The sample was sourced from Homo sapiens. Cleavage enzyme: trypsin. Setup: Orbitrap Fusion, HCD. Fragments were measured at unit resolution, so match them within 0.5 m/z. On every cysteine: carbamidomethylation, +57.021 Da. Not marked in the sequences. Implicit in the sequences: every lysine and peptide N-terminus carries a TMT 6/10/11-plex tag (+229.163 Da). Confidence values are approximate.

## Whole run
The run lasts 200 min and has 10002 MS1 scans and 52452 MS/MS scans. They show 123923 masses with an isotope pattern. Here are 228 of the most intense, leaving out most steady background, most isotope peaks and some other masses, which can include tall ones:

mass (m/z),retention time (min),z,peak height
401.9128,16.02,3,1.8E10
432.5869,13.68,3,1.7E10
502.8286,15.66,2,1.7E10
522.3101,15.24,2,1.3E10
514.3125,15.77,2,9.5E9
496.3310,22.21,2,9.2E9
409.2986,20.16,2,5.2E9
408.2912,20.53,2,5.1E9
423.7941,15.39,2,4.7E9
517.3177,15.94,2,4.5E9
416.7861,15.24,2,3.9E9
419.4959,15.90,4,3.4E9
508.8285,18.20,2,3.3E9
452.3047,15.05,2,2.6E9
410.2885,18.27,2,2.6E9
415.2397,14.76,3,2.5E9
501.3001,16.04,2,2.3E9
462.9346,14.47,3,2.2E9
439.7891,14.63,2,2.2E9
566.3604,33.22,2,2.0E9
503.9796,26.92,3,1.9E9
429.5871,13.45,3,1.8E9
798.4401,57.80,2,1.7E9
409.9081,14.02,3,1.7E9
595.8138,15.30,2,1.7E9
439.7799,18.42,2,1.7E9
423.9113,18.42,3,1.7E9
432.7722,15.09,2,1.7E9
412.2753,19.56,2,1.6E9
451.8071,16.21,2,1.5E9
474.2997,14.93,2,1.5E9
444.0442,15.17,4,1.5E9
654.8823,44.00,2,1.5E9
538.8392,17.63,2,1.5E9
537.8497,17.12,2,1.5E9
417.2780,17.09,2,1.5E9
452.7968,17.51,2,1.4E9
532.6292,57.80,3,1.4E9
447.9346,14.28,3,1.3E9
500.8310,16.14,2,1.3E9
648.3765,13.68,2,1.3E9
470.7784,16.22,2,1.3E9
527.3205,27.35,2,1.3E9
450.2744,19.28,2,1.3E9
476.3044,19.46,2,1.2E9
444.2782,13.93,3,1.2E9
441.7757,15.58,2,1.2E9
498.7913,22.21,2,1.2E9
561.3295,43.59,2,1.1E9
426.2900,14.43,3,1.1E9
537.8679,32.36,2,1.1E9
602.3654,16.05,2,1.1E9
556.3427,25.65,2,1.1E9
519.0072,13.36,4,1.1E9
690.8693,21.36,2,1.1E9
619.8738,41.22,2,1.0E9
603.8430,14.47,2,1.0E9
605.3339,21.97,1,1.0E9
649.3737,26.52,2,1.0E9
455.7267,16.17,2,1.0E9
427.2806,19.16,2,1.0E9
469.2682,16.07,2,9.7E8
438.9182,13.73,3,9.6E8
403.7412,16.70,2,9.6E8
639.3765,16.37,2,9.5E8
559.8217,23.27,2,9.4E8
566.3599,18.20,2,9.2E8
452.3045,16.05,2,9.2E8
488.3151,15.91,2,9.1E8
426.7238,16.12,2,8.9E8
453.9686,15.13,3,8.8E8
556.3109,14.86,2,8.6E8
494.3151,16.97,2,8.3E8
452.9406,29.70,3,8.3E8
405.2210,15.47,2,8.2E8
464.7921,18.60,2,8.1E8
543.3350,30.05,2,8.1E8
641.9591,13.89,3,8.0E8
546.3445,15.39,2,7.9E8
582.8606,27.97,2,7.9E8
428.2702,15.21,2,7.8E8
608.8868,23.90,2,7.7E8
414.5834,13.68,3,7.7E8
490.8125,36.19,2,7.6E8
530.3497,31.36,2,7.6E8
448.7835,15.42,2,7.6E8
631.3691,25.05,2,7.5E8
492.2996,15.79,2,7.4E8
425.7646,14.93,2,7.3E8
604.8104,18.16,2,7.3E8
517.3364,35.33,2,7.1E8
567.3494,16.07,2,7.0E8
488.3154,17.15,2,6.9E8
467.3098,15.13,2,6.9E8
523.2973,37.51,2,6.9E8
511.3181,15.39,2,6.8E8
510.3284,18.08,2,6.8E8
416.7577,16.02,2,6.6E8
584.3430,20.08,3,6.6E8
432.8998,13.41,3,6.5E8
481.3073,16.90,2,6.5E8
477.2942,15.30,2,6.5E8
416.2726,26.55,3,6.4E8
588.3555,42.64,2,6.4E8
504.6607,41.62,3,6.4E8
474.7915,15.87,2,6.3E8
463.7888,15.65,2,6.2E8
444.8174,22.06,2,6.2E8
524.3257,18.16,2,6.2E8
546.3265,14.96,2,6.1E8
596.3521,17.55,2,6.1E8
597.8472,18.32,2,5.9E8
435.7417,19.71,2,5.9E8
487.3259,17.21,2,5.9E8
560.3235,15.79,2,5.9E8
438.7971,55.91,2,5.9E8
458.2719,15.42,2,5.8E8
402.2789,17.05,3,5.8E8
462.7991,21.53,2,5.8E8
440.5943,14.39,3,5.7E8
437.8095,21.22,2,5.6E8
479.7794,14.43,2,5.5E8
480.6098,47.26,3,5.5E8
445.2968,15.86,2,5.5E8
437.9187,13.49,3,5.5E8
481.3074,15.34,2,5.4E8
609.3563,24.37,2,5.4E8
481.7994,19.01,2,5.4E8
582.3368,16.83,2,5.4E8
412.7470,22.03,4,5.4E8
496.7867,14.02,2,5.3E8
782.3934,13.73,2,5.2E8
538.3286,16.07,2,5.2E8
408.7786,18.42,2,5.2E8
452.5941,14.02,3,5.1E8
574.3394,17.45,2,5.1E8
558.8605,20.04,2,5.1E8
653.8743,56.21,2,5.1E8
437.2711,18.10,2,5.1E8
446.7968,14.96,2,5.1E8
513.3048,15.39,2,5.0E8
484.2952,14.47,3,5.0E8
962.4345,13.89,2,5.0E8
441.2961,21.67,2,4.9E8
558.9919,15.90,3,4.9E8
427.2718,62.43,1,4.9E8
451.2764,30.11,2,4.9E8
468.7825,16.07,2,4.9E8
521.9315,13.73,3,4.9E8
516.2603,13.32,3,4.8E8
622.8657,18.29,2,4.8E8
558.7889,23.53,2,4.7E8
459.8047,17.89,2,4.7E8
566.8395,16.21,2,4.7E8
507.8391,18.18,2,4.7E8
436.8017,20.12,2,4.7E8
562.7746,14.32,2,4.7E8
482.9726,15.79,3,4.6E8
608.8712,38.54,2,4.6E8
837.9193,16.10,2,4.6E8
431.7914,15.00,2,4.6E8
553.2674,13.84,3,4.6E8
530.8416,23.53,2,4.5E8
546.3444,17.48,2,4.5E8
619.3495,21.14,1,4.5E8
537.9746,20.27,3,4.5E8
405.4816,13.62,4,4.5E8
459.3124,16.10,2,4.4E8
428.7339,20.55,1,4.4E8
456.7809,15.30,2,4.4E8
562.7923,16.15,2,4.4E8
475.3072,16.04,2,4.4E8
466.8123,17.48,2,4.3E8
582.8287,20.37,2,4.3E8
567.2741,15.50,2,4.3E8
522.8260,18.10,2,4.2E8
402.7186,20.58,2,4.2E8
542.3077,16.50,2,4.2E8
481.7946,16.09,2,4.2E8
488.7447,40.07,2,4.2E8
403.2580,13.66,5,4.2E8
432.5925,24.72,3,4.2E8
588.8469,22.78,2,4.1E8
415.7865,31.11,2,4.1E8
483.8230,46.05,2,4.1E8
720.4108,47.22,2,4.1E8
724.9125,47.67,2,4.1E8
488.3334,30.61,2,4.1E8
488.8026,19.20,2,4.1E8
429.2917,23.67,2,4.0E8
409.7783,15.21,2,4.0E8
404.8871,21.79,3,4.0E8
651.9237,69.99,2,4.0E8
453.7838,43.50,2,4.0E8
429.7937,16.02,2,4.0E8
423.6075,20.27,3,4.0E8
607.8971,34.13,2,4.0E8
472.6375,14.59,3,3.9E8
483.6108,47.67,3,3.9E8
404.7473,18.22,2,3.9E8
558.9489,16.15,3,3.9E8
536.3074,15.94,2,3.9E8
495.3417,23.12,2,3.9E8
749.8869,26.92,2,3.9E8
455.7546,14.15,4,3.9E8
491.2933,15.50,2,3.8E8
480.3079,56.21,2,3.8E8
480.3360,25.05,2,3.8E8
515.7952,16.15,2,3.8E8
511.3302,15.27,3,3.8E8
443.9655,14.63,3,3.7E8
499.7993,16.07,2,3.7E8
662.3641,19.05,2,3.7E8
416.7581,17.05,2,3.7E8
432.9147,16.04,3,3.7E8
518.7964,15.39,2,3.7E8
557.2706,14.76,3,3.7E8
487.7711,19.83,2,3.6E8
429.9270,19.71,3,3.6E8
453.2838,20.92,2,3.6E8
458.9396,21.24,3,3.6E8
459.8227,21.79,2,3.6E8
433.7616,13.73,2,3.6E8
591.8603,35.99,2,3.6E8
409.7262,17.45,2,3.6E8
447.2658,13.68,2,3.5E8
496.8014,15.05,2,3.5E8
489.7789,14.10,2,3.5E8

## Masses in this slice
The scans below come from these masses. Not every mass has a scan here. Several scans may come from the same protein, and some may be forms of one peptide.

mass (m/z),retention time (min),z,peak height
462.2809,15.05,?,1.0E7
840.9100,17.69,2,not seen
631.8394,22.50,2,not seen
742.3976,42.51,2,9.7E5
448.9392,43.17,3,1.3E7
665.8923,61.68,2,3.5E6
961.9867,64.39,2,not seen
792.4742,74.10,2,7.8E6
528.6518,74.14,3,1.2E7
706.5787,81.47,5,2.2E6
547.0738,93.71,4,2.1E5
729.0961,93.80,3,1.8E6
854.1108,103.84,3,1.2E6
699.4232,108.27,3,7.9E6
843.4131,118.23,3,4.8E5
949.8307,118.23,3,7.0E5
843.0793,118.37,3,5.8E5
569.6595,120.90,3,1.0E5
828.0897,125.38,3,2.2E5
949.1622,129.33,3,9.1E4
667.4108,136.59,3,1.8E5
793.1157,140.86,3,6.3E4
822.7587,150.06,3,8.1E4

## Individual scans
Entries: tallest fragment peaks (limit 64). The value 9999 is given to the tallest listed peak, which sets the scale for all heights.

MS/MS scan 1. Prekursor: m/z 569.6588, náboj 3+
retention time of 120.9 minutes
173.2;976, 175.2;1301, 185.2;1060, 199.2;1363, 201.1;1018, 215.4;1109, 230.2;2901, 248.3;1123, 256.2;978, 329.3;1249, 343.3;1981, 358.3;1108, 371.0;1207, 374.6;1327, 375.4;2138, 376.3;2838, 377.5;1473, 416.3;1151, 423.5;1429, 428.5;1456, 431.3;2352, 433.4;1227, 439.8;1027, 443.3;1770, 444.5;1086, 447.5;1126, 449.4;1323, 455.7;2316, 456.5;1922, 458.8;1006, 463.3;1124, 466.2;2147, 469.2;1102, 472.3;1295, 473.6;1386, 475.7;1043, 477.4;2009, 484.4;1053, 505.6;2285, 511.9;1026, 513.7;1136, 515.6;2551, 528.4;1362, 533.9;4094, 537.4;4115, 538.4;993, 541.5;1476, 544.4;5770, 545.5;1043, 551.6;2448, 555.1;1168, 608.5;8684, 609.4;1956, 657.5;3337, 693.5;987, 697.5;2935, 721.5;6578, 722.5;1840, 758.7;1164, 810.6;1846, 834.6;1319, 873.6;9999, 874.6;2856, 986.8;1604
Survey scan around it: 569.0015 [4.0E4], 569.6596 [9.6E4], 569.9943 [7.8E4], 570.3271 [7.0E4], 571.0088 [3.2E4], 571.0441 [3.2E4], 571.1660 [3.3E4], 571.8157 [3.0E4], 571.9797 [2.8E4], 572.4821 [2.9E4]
ID: NSLLTDIIAAYQR (0.98)
Source protein: Mitochondrial inner membrane m-AAA protease component AFG3L2 (AFG3L2, Q9Y4W6)
Labelled peaks:
y1: 175.2
b6-18(2+): 428.5
b2: 431.3
y4: 537.4
y4 M+1: 538.4
b8-18(2+): 541.5
b3: 544.4
b3 M+1: 545.5
y5: 608.5
y5 M+1: 609.4
b4: 657.5
y6: 721.5
y6 M+1: 722.5
y7: 834.6
b6: 873.6
b6 M+1: 874.6

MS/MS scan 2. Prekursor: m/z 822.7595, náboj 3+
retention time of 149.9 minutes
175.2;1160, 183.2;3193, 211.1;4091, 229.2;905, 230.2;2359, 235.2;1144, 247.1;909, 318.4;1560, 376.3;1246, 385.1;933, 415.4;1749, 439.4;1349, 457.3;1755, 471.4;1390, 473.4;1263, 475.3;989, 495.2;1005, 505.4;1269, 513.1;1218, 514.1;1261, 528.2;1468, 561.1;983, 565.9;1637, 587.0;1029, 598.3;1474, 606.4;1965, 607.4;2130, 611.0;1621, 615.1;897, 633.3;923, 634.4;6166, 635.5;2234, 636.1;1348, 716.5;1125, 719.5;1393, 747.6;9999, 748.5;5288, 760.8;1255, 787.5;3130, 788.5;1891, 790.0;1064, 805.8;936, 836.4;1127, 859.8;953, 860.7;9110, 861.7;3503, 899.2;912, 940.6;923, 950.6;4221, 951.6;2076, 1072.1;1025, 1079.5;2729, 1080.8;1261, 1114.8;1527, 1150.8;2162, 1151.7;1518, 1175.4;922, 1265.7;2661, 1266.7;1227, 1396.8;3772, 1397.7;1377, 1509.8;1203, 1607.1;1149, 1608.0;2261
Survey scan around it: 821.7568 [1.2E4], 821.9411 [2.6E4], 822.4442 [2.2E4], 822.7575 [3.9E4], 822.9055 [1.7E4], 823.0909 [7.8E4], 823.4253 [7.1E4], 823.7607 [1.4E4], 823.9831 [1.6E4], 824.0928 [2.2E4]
ID: AIGYLIPLMDAEYANYYTR (0.99)
Source protein: Splicing factor 3B subunit 1 (SF3B1, O75533)
Labelled peaks:
y1: 175.2
y3: 439.4
b3: 471.4
y10(2+): 633.3
b4: 634.4
b4 M+1: 635.5
y5: 716.5
b5: 747.6
b5 M+1: 748.5
y6: 787.5
y6 M+1: 788.5
b6 or y14(2+): 860.7
y7: 950.6
y7 M+1: 951.6
y8: 1079.5
y9: 1150.8
y9 M+1: 1151.7
y10: 1265.7
y10 M+1: 1266.7
y11: 1396.8
y11 M+1: 1397.7
y12: 1509.8

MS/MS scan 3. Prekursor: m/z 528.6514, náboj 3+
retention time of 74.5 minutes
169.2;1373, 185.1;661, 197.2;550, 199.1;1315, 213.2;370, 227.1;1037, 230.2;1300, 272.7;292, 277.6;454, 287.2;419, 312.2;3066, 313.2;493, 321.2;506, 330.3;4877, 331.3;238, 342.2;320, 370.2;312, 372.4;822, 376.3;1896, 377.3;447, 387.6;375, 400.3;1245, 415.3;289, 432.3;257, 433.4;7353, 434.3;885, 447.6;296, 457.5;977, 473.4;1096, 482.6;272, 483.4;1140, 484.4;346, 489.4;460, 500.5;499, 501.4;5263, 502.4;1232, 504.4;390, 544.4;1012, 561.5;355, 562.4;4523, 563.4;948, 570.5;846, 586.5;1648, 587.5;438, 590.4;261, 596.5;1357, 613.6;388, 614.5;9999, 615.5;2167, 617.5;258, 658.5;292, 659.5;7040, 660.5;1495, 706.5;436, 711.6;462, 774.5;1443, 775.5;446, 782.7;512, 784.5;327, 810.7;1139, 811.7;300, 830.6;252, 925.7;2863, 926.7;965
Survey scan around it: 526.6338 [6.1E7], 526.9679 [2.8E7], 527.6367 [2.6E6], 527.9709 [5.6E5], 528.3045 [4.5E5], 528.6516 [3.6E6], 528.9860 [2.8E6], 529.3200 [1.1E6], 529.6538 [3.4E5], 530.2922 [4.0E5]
ID: GITLPVDPEGK (0.99)
Source protein: Heterogeneous nuclear ribonucleoprotein F (HNRNPF, P52597)
Labelled peaks:
y4(2+): 330.3
a2: 372.4
y1: 376.3
y1 M+1: 377.3
b2: 400.3
y2: 433.4
y2 M+1: 434.3
a3: 473.4
b3-18: 483.4
b3-18 M+1: 484.4
b3: 501.4
b3 M+1: 502.4
y3-18: 544.4
y3: 562.4
y3 M+1: 563.4
a4: 586.5
b4-18: 596.5
b4: 614.5
b4 M+1: 615.5
y4: 659.5
y4 M+1: 660.5
b5: 711.6
y5: 774.5
y5 M+1: 775.5
b6: 810.7
b6 M+1: 811.7
b7: 925.7
b7 M+1: 926.7

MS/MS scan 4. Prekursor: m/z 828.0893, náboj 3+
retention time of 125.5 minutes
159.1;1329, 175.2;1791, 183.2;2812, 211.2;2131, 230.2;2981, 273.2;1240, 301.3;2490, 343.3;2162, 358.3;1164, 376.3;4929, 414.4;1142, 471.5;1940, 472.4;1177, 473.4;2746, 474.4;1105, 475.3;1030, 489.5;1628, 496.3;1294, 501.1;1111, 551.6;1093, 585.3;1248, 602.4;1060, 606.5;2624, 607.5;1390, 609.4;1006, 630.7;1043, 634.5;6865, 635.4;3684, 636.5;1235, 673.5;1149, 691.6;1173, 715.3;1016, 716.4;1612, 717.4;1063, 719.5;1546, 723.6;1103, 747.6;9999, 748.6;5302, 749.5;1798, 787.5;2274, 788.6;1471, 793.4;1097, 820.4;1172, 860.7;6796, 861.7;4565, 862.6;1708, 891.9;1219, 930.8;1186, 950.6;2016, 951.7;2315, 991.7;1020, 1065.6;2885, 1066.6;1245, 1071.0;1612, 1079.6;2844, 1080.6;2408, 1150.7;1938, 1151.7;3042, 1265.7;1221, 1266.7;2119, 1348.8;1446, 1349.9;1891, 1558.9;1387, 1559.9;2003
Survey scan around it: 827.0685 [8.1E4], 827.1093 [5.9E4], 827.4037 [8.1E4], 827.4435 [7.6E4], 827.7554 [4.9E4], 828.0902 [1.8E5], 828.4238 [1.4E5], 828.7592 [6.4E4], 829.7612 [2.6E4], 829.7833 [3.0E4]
Relative to scan 2, the neutral mass is about 15.99 Da heavier. The peaks in common include scan 2's b5, y1, y5, y6, y7, y8, y9 and y10.
ID: AIGYLIPLM[Oxidation]DAEYANYYTR (0.99)
Source protein: Splicing factor 3B subunit 1 (SF3B1, O75533)
Labelled peaks:
y1: 175.2
b1: 301.3
b2: 414.4
b3: 471.5
y4: 602.4
a4: 606.5
b9(2+): 609.4
b4: 634.5
b4 M+1: 635.4
y5: 716.4
b5: 747.6
b5 M+1: 748.6
y6: 787.5
y6 M+1: 788.6
b6: 860.7
b6 M+1: 861.7
y7: 950.6
y8: 1079.6
y8 M+1: 1080.6
y9: 1150.7
y10: 1265.7

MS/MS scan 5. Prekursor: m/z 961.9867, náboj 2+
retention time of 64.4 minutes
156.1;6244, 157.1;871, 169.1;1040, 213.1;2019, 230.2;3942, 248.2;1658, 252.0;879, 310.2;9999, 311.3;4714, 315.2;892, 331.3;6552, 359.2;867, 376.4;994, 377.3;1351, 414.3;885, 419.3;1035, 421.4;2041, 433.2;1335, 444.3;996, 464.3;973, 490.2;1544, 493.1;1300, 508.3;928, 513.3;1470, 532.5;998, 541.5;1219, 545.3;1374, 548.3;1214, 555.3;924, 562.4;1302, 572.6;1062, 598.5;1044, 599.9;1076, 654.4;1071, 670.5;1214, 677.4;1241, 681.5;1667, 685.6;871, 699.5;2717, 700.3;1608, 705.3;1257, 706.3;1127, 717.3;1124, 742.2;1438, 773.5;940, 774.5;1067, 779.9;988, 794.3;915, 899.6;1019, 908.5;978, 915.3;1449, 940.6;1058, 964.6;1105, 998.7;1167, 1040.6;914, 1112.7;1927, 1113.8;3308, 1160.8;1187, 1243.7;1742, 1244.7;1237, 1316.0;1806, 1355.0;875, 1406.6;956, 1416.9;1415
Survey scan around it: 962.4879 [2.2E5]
ID: TPIGTPAMNMATPTPGH (0.99)
Source protein: Splicing factor 3B subunit 1 (SF3B1, O75533)
Labelled peaks:
y1: 156.1
y2: 213.1
y3: 310.2
b1: 331.3
y5: 508.3
a3: 513.3
b3: 541.5
b4: 598.5
b5-18: 681.5
b5: 699.5
b5 M+1: 700.3
b9: 1112.7
b10: 1243.7
b10 M+1: 1244.7

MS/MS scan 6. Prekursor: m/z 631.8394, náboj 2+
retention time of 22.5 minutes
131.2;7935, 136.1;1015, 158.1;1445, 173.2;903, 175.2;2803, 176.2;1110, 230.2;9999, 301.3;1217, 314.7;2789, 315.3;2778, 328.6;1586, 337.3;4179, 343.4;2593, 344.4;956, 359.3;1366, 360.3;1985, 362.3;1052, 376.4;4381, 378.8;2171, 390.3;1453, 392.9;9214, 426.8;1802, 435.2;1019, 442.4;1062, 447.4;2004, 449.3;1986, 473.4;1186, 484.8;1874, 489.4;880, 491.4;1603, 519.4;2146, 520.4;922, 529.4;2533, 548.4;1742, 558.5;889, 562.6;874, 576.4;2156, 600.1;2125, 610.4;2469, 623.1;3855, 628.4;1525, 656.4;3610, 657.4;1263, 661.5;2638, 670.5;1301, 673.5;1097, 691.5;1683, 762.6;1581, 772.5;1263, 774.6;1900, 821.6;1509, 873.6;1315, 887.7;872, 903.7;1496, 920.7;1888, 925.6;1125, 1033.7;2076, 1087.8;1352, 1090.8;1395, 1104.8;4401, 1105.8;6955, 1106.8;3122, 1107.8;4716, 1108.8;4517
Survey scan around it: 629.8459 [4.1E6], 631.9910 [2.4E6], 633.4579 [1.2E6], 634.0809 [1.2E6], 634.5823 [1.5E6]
ID: CTGILEQGR (0.99)
Source protein: Cytospin-B (SPECC1, Q5M775)
Labelled peaks:
y1-17: 158.1
y1: 175.2
y3: 360.3
a1: 362.3
b1: 390.3
b2: 491.4
b3: 548.4
prec-18(2+): 623.1
b4: 661.5
y7: 772.5
b5: 774.6
y8: 873.6
b6: 903.7

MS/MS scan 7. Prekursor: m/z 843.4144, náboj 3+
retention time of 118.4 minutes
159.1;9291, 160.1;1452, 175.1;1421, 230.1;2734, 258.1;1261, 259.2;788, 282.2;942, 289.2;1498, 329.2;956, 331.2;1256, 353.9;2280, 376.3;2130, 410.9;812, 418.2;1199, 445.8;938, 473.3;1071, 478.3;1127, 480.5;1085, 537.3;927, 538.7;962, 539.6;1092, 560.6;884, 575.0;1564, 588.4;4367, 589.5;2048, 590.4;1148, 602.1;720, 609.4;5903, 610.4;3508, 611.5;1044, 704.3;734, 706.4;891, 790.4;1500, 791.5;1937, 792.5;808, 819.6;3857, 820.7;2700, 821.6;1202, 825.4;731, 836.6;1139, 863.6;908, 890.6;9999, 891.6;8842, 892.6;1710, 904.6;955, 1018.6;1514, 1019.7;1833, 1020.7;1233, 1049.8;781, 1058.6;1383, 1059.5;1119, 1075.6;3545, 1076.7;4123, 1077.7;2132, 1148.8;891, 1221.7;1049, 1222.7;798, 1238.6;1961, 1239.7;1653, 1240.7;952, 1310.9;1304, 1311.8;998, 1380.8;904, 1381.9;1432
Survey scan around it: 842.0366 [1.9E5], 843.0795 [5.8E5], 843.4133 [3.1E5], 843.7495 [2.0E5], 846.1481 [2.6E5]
ID: TFMPIAWAAAYGNNSDGIENR picked at isotope +1 (0.99)
Source protein: Zinc finger X-chromosomal protein (ZFX, P17010)
Labelled peaks:
immonium W: 159.1
y1: 175.1
y2: 289.2
b1: 331.2
y3: 418.2
b2: 478.3
y10(2+): 538.7
y5: 588.4
y5 M+1: 589.5
b3: 609.4
b4: 706.4
y7: 790.4
y15(2+) or b5: 819.6
b6: 890.6
y8: 904.6
y9: 1018.6
b7-18: 1058.6
b7-18 M+1: 1059.5
y10: 1075.6
b7: 1076.7
b7 M+1: 1077.7
y11: 1238.6
y11 M+1: 1239.7
y13: 1380.8

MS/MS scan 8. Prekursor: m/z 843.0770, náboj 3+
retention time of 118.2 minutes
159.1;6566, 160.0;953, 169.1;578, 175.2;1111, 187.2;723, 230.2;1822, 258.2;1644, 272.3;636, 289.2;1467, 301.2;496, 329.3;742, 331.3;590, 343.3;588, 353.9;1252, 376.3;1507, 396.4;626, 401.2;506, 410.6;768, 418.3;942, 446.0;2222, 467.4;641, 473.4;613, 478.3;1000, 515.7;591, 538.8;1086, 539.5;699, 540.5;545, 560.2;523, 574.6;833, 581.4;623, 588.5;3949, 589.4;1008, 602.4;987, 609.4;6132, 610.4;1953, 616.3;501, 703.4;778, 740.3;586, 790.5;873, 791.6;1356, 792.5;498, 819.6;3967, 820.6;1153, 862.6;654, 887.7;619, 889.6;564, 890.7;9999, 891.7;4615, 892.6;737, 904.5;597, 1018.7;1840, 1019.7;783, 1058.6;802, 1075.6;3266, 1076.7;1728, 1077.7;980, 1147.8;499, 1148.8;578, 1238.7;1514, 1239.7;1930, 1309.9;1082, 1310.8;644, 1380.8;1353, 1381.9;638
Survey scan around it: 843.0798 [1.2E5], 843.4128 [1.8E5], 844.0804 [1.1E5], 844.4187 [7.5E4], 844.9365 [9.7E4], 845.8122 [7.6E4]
ID: TFMPIAWAAAYGNNSDGIENR (0.99)
Source protein: Zinc finger X-chromosomal protein (ZFX, P17010)
Labelled peaks:
immonium W: 159.1
y1: 175.2
y2-17: 272.3
y2: 289.2
b1: 331.3
b4(2+): 353.9
y3-17: 401.2
y3: 418.3
b6(2+): 446.0
b2: 478.3
b8(2+): 574.6
a3: 581.4
y5: 588.5
y5 M+1: 589.4
b3: 609.4
b3 M+1: 610.4
y6: 703.4
y7: 790.5
a5: 791.6
b5 or y15(2+): 819.6
a6: 862.6
b6: 890.7
b6 M+1: 891.7
y8: 904.5
y9: 1018.7
y9 M+1: 1019.7
y10-17 or b7-18: 1058.6
y10: 1075.6
b8: 1147.8
y11: 1238.7
y13: 1380.8
y13 M+1: 1381.9

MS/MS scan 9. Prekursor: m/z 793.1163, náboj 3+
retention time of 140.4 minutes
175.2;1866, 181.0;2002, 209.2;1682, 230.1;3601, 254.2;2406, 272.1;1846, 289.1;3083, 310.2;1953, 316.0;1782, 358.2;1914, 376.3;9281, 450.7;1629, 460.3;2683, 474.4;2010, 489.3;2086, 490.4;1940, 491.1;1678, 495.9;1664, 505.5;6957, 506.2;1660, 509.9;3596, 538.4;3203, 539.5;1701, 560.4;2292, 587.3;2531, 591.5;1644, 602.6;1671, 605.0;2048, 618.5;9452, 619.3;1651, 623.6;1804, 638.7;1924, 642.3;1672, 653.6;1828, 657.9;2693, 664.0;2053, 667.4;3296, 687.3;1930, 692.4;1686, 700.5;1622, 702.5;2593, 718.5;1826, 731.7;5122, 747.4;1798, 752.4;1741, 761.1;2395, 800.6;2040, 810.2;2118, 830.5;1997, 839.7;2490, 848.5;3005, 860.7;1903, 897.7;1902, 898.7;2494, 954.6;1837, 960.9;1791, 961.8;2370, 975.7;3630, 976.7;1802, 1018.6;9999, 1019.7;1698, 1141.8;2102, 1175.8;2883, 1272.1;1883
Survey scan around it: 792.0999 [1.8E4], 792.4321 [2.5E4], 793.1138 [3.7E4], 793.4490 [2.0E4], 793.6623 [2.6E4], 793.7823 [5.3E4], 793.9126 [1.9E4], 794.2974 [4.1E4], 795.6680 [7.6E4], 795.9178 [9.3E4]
ID: EM[Oxidation]LQTLGLASIDELIEK (0.99)
Source protein: Glycine dehydrogenase (decarboxylating), mitochondrial (GLDC, P23378)
Labelled peaks:
y1: 376.3
y2: 505.5
b7(2+): 509.9
a3: 591.5
y3: 618.5
y4: 731.7
b4: 747.4
b5-18: 830.5
b5: 848.5
y5: 860.7
y6: 975.7
y6 M+1: 976.7
b7: 1018.6
b7 M+1: 1019.7
y8: 1175.8

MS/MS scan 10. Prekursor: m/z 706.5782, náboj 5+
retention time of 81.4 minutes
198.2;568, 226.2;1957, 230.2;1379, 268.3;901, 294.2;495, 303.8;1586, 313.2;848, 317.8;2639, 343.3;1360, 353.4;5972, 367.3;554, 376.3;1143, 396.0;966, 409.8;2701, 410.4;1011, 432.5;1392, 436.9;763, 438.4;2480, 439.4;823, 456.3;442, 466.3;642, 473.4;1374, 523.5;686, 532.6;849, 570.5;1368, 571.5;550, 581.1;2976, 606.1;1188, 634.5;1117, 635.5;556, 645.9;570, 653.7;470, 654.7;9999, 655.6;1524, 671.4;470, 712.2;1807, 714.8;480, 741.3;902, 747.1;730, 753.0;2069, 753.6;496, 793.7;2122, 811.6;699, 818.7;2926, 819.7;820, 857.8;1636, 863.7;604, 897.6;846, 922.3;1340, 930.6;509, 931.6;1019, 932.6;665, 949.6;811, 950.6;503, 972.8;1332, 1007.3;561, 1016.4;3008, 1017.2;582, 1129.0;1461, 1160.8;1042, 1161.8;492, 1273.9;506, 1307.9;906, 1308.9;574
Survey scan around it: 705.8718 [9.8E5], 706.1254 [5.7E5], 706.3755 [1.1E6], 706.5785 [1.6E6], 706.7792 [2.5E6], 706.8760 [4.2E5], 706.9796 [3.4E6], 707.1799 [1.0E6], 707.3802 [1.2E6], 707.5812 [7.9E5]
ID: HAPVALLNDIPQSTEQYDPFAEHRPPK (0.99)
Source protein: Splicing factor 3B subunit 1 (SF3B1, O75533)
Labelled peaks:
b3(2+): 268.3
b4(2+): 317.8
b5(2+): 353.4
b1: 367.3
y1: 376.3
b6(2+): 409.8
y5(2+): 432.5
b2: 438.4
b2 M+1: 439.4
y2-17: 456.3
b7(2+): 466.3
y2: 473.4
y7(2+): 532.6
y3: 570.5
y3 M+1: 571.5
b9(2+): 581.1
y8(2+): 606.1
b4: 634.5
b4 M+1: 635.5
y9(2+): 654.7
y10(2+): 712.2
y17(3+): 753.0
b13(2+) or y11(2+): 793.7
b6: 818.7
b6 M+1: 819.7
y12(2+): 857.8
y5: 863.7
y13(2+): 922.3
b7: 931.6
b7 M+1: 932.6
y14(2+) or b16(2+): 972.8
y15(2+): 1016.4
y17(2+): 1129.0
b9: 1160.8
b9 M+1: 1161.8
b10: 1273.9
y9: 1307.9
y9 M+1: 1308.9

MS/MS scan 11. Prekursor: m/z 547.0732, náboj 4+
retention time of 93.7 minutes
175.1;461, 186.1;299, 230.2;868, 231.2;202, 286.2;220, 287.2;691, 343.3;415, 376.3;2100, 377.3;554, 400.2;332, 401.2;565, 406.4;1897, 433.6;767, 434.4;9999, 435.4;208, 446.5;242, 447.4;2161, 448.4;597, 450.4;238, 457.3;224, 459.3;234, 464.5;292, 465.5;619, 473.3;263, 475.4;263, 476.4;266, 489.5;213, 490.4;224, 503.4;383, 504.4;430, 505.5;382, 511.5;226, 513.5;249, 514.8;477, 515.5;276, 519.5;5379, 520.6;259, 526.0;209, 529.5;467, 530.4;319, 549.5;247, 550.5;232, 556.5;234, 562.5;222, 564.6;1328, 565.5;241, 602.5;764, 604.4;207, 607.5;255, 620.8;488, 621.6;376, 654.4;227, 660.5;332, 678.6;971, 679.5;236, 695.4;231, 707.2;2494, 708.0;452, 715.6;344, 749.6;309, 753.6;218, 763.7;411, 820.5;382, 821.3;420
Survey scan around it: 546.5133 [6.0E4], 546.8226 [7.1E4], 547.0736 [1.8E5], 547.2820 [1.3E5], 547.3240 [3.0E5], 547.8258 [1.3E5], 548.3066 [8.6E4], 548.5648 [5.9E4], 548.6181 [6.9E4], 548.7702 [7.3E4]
ID: SRPPFDVVIDGLNVAK (0.99)
Source protein: Mitochondrial ribonuclease P catalytic subunit (PRORP, O15091)
Labelled peaks:
y1: 376.3
y1 M+1: 377.3
y2: 447.4
y2 M+1: 448.4
b8(2+): 564.6
y4: 660.5
b10(2+): 678.6
b11(2+): 707.2

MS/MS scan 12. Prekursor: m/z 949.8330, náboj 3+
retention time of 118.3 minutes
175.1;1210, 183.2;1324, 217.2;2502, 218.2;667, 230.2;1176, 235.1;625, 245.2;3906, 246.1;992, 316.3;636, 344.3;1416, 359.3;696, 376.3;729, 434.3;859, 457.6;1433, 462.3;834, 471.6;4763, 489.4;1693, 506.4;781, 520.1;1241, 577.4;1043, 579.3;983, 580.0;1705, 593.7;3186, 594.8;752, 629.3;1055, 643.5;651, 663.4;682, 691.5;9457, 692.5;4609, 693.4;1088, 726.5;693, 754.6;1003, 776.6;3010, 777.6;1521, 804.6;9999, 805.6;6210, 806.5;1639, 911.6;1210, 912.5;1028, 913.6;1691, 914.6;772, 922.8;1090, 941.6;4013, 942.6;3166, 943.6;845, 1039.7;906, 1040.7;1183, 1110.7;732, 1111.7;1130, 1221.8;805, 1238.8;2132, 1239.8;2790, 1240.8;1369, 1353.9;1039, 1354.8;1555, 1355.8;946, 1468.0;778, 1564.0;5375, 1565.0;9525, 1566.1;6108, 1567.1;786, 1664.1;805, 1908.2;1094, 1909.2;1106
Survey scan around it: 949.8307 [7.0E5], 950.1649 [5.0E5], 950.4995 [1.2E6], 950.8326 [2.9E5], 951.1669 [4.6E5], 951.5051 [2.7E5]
ID: EFANIHPFVPLDQAQGYQQLFR (0.98)
Source protein: Glycine dehydrogenase (decarboxylating), mitochondrial (GLDC, P23378)
Labelled peaks:
y1: 175.1
b1: 359.3
b6(2+): 471.6
b2-17: 489.4
b2: 506.4
b7(2+): 520.1
b3: 577.4
b8(2+): 593.7
a4: 663.4
y5 or b4: 691.5
a5: 776.6
b5: 804.6
y7: 911.6
a6: 913.6
b6: 941.6
y8: 1039.7
y9: 1110.7
y10-17: 1221.8
y10: 1238.8
a10 or y11: 1353.9
y13: 1564.0

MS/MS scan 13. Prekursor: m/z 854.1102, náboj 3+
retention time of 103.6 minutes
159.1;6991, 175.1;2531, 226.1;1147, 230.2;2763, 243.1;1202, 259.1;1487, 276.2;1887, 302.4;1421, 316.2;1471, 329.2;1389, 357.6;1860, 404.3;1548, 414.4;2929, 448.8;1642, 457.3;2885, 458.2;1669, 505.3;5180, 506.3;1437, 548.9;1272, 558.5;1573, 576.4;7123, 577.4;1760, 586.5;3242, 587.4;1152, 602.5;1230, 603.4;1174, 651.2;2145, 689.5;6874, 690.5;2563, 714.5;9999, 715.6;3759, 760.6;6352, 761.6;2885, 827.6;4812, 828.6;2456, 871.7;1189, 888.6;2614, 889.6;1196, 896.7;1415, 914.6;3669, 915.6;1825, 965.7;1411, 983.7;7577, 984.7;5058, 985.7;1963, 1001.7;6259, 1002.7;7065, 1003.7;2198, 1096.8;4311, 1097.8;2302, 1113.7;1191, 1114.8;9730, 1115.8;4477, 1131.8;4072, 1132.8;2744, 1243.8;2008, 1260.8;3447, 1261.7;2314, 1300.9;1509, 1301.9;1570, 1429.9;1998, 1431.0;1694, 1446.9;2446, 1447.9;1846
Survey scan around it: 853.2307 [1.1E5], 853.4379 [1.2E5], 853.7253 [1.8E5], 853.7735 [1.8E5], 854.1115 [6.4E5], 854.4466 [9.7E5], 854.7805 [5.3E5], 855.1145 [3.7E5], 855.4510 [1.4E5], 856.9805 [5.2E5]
ID: VQEQLSSLWEENQALATQTR (0.99)
Source protein: Laminin subunit alpha-5 (LAMA5, O15230)
Labelled peaks:
immonium W: 159.1
y1: 175.1
y2: 276.2
b1: 329.2
y3: 404.3
b2: 457.3
y4: 505.3
y4 M+1: 506.3
y5: 576.4
y5 M+1: 577.4
b3: 586.5
b3 M+1: 587.4
b9(2+): 651.2
y6: 689.5
y6 M+1: 690.5
b4: 714.5
y7: 760.6
y7 M+1: 761.6
b5: 827.6
b5 M+1: 828.6
y8-17: 871.7
y8: 888.6
y8 M+1: 889.6
b6-18: 896.7
b6: 914.6
b6 M+1: 915.6
b7-18: 983.7
b7-18 M+1: 984.7
b7: 1001.7
y9: 1002.7
y9 M+1: 1003.7
b8-18: 1096.8
b8-18 M+1: 1097.8
y10-18: 1113.7
b8: 1114.8
b8 M+1: 1115.8
y10: 1131.8
y10 M+1: 1132.8
y11: 1260.8
y11 M+1: 1261.7
b9: 1300.9
b10: 1429.9
b10 M+1: 1431.0
y12: 1446.9
y12 M+1: 1447.9

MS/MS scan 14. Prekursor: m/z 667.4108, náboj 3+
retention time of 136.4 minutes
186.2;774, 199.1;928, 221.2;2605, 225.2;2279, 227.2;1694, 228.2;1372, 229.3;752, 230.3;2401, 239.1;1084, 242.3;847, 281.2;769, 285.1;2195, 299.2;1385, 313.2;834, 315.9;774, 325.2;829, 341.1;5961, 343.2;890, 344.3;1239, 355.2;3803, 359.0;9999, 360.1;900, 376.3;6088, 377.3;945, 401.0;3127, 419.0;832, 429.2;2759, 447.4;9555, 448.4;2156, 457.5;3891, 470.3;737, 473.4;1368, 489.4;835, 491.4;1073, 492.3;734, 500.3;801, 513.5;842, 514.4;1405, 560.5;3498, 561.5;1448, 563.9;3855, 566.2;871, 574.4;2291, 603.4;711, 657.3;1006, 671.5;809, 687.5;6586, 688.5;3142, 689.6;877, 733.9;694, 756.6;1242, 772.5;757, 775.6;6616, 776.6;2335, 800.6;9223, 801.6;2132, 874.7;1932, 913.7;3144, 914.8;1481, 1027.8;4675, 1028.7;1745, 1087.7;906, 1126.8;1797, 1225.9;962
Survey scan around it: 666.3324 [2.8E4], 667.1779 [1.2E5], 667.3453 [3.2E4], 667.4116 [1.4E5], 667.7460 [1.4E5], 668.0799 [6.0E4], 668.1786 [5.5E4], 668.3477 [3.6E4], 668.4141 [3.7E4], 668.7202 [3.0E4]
ID: ESQLLLNVVSQLAK (0.99)
Source protein: Mitochondrial ribonuclease P catalytic subunit (PRORP, O15091)
Labelled peaks:
y1: 376.3
y1 M+1: 377.3
b5(2+): 401.0
y2: 447.4
y2 M+1: 448.4
b6(2+): 457.5
b7(2+): 514.4
y3: 560.5
y3 M+1: 561.5
b8(2+): 563.9
b3: 574.4
b10(2+) or y10(2+): 657.3
y4-17: 671.5
b4: 687.5
a5: 772.5
y5: 775.6
y5 M+1: 776.6
b5: 800.6
b5 M+1: 801.6
y6: 874.7
b6: 913.7
b6 M+1: 914.8
b7: 1027.8
b7 M+1: 1028.7
y8: 1087.7
b8: 1126.8
b9: 1225.9

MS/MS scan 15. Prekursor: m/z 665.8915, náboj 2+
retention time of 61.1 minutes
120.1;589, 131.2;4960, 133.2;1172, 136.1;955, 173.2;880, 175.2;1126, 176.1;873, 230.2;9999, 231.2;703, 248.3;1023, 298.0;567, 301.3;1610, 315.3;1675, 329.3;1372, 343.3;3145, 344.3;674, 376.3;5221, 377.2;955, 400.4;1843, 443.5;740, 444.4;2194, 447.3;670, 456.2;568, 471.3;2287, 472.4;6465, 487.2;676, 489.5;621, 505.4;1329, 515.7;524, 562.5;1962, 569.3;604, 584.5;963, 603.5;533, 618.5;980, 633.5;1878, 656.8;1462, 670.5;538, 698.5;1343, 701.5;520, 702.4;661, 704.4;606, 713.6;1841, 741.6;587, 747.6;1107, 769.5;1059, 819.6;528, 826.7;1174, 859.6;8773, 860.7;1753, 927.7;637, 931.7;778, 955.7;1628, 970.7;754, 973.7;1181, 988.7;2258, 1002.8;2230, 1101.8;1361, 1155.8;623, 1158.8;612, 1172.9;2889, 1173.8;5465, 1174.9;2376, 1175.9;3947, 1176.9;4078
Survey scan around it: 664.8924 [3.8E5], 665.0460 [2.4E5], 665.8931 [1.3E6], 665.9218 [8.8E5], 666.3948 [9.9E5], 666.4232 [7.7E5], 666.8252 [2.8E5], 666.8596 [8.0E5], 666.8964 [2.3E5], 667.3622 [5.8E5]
ID: LEPEAWK (0.80)
Source protein: Phosphatidylinositol transfer protein alpha isoform (PITPNA, Q00169) (or a close relative), if the peptide is right
Labelled peaks:
a1: 315.3
b1: 343.3
y1: 376.3
y1 M+1: 377.2
a2: 444.4
b2: 472.4
y2: 562.5
y3: 633.5
prec-18(2+): 656.8
a4: 670.5
b4: 698.5
b5: 769.5
y5: 859.6
y5 M+1: 860.7
b6: 955.7
y6-18: 970.7
y6: 988.7

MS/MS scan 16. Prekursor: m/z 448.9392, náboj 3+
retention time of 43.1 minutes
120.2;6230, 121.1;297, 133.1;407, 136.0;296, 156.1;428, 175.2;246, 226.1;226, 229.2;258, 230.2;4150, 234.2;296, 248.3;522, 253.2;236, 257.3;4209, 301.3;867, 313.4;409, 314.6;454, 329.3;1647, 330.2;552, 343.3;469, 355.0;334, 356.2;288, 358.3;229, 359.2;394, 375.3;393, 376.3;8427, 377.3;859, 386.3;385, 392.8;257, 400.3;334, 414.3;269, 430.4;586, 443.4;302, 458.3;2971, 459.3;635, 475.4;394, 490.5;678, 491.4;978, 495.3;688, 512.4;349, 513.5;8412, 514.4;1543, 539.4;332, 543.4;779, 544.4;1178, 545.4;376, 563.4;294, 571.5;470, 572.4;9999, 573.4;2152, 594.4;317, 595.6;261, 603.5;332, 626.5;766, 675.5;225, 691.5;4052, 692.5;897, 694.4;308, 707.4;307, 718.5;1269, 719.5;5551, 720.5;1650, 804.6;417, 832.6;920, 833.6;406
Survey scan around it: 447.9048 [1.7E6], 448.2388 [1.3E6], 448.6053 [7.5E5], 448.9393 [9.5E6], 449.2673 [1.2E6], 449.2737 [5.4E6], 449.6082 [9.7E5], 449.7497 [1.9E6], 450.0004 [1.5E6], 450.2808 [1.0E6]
ID: VENFIHK (0.99)
Source protein: Phosphatidylinositol transfer protein alpha isoform (PITPNA, Q00169)
Labelled peaks:
immonium F: 120.2
y2(2+): 257.3
a1: 301.3
b1: 329.3
y1-18: 358.3
y1: 376.3
y1 M+1: 377.3
a2: 430.4
b2: 458.3
b2 M+1: 459.3
y2: 513.5
y2 M+1: 514.4
a3: 544.4
b3: 572.4
b3 M+1: 573.4
y3: 626.5
b4: 719.5
b4 M+1: 720.5
b5: 832.6
b5 M+1: 833.6

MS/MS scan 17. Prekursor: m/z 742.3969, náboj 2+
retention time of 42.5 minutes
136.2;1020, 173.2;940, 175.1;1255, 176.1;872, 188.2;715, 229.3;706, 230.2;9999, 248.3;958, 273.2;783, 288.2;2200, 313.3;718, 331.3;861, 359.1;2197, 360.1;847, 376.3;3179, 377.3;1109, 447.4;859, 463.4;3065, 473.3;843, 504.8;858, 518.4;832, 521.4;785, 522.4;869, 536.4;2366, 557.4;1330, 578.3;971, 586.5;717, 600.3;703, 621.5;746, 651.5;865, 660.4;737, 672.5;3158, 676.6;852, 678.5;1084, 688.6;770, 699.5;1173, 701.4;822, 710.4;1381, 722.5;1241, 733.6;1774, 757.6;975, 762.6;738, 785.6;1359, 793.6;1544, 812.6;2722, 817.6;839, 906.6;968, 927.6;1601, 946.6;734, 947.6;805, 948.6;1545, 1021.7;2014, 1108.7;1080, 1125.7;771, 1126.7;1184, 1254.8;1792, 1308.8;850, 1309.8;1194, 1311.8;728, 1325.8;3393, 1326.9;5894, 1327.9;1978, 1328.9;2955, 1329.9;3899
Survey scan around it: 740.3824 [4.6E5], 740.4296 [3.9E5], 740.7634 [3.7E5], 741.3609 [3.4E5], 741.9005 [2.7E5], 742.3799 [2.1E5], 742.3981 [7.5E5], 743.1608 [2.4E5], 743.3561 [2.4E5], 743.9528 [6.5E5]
ID: PTEDLYCK (0.98)
Source protein: Laminin subunit alpha-5 (LAMA5, O15230)
Labelled peaks:
immonium Y: 136.2
y1: 376.3
y1 M+1: 377.3
y2-18: 518.4
y2: 536.4
b3: 557.4
b4: 672.5
y3: 699.5
prec-18(2+): 733.6
b5: 785.6
y4: 812.6
y5: 927.6
b6: 948.6
b7: 1108.7

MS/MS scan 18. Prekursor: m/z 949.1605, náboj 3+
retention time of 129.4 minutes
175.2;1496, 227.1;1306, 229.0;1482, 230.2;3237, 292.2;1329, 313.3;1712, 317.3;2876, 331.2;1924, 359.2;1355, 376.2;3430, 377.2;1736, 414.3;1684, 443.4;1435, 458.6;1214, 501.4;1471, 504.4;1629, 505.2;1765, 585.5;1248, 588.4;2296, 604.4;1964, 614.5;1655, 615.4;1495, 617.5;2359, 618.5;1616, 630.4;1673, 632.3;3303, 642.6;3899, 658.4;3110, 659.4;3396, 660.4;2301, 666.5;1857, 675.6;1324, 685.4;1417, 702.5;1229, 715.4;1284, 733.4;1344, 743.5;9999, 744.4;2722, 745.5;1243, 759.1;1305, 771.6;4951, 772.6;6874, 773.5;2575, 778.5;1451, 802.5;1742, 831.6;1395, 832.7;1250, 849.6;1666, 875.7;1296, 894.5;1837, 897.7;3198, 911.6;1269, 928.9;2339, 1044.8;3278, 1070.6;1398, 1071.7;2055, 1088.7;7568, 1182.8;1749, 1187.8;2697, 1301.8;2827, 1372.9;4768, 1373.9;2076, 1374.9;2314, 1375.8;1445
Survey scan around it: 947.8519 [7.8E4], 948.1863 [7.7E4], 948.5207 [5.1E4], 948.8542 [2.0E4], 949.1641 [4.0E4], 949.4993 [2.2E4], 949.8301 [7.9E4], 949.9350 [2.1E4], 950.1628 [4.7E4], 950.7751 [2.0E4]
ID: LAS[Formyl]LTPGFSGADVANVCNEAALIAAR (0.70); or LASLT[Formyl]PGFSGADVANVCNEAALIAAR (0.05)
Localization is not certain.
Source protein: Mitochondrial inner membrane m-AAA protease component AFG3L2 (AFG3L2, Q9Y4W6), if the peptide is right
Labelled peaks (top candidate):
y1: 175.2
y3: 317.3
a3: 501.4
y6: 614.5
b4: 642.6
b5: 743.5
b5 M+1: 744.4
b7: 897.7
y9-17: 911.6
b8: 1044.8
y10-17: 1071.7
y10: 1088.7
y11: 1187.8
y12: 1301.8
y13: 1372.9
y13 M+1: 1373.9
b12: 1374.9
b12 M+1: 1375.8

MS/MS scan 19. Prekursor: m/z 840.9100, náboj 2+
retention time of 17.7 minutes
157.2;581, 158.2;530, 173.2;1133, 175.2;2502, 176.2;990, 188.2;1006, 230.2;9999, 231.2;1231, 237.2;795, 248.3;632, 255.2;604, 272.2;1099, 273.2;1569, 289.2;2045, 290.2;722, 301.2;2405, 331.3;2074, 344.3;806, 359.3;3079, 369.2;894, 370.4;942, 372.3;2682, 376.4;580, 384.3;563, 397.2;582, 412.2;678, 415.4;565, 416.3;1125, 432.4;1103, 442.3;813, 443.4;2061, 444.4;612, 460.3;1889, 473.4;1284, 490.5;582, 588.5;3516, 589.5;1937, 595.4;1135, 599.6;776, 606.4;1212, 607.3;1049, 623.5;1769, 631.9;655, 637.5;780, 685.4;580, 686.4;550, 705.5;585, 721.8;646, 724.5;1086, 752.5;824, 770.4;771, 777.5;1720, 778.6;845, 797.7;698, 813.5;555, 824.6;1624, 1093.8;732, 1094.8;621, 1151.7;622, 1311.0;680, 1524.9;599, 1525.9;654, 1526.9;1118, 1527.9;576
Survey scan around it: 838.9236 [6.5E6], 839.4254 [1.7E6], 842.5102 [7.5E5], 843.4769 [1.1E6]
Against scan 8, this peptide measures about 846.40 Da lighter. Shared peaks include scan 8's y1 and y2. Moved by the same mass: that scan's b8 to 301.2 (b1 here).
ID: AAAYGNNSDGIENR (0.99)
Source protein: Zinc finger X-chromosomal protein (ZFX, P17010) (or a close relative)
Labelled peaks:
y1-18: 157.2
y1: 175.2
y2-17: 272.2
a1: 273.2
y2: 289.2
b1: 301.2
a2: 344.3
b2: 372.3
a3: 415.4
b3: 443.4
b3 M+1: 444.4
y5 or b4-18: 588.5
b4: 606.4
y6-18: 685.4
b6: 777.5
b6 M+1: 778.6

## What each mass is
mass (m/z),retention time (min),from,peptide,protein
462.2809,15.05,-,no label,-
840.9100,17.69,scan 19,AAAYGNNSDGIENR,ZFX (or a close relative)
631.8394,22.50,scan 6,CTGILEQGR,SPECC1
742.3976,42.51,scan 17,PTEDLYCK,LAMA5
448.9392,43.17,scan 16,VENFIHK,PITPNA
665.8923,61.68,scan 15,LEPEAWK (uncertain),"PITPNA (or a close relative), if the peptide is right"
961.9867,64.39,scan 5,TPIGTPAMNMATPTPGH,SF3B1
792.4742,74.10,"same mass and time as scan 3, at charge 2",GITLPVDPEGK,HNRNPF
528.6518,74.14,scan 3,GITLPVDPEGK,HNRNPF
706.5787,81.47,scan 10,HAPVALLNDIPQSTEQYDPFAEHRPPK,SF3B1
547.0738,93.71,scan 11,SRPPFDVVIDGLNVAK,PRORP
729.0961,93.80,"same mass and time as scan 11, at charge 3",SRPPFDVVIDGLNVAK,PRORP
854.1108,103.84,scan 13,VQEQLSSLWEENQALATQTR,LAMA5
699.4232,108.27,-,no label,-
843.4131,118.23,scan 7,TFMPIAWAAAYGNNSDGIENR picked at isotope +1,ZFX
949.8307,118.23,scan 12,EFANIHPFVPLDQAQGYQQLFR,GLDC
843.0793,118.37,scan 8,TFMPIAWAAAYGNNSDGIENR,ZFX
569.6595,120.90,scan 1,NSLLTDIIAAYQR,AFG3L2
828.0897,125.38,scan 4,AIGYLIPLM[Oxidation]DAEYANYYTR,SF3B1
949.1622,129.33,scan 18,LAS[Formyl]LTPGFSGADVANVCNEAALIAAR (uncertain),"AFG3L2, if the peptide is right"
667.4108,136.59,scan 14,ESQLLLNVVSQLAK,PRORP
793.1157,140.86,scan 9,EM[Oxidation]LQTLGLASIDELIEK,GLDC
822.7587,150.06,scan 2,AIGYLIPLMDAEYANYYTR,SF3B1

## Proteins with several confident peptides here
- Scans 2, 4, 5 and 10: 3 peptides of Splicing factor 3B subunit 1 (SF3B1, O75533). These scans cover residues 85-111, 358-374 and 749-767 of its 1304 residues.
- Scans 7, 8 and 19: 2 peptides of Zinc finger X-chromosomal protein (ZFX, P17010). These scans cover residues 354-374 of its 805 residues. 1 of the peptides could also come from a close relative.
- Scans 9 and 12: 2 peptides of Glycine dehydrogenase (decarboxylating), mitochondrial (GLDC, P23378). These scans cover residues 77-93 and 575-596 of its 1020 residues.
- Scans 11 and 14: 2 peptides of Mitochondrial ribonuclease P catalytic subunit (PRORP, O15091). These scans cover residues 400-415 and 422-435 of its 583 residues.
- Scans 13 and 17: 2 peptides of Laminin subunit alpha-5 (LAMA5, O15230). These scans cover residues 76-83 and 2352-2371 of its 3695 residues.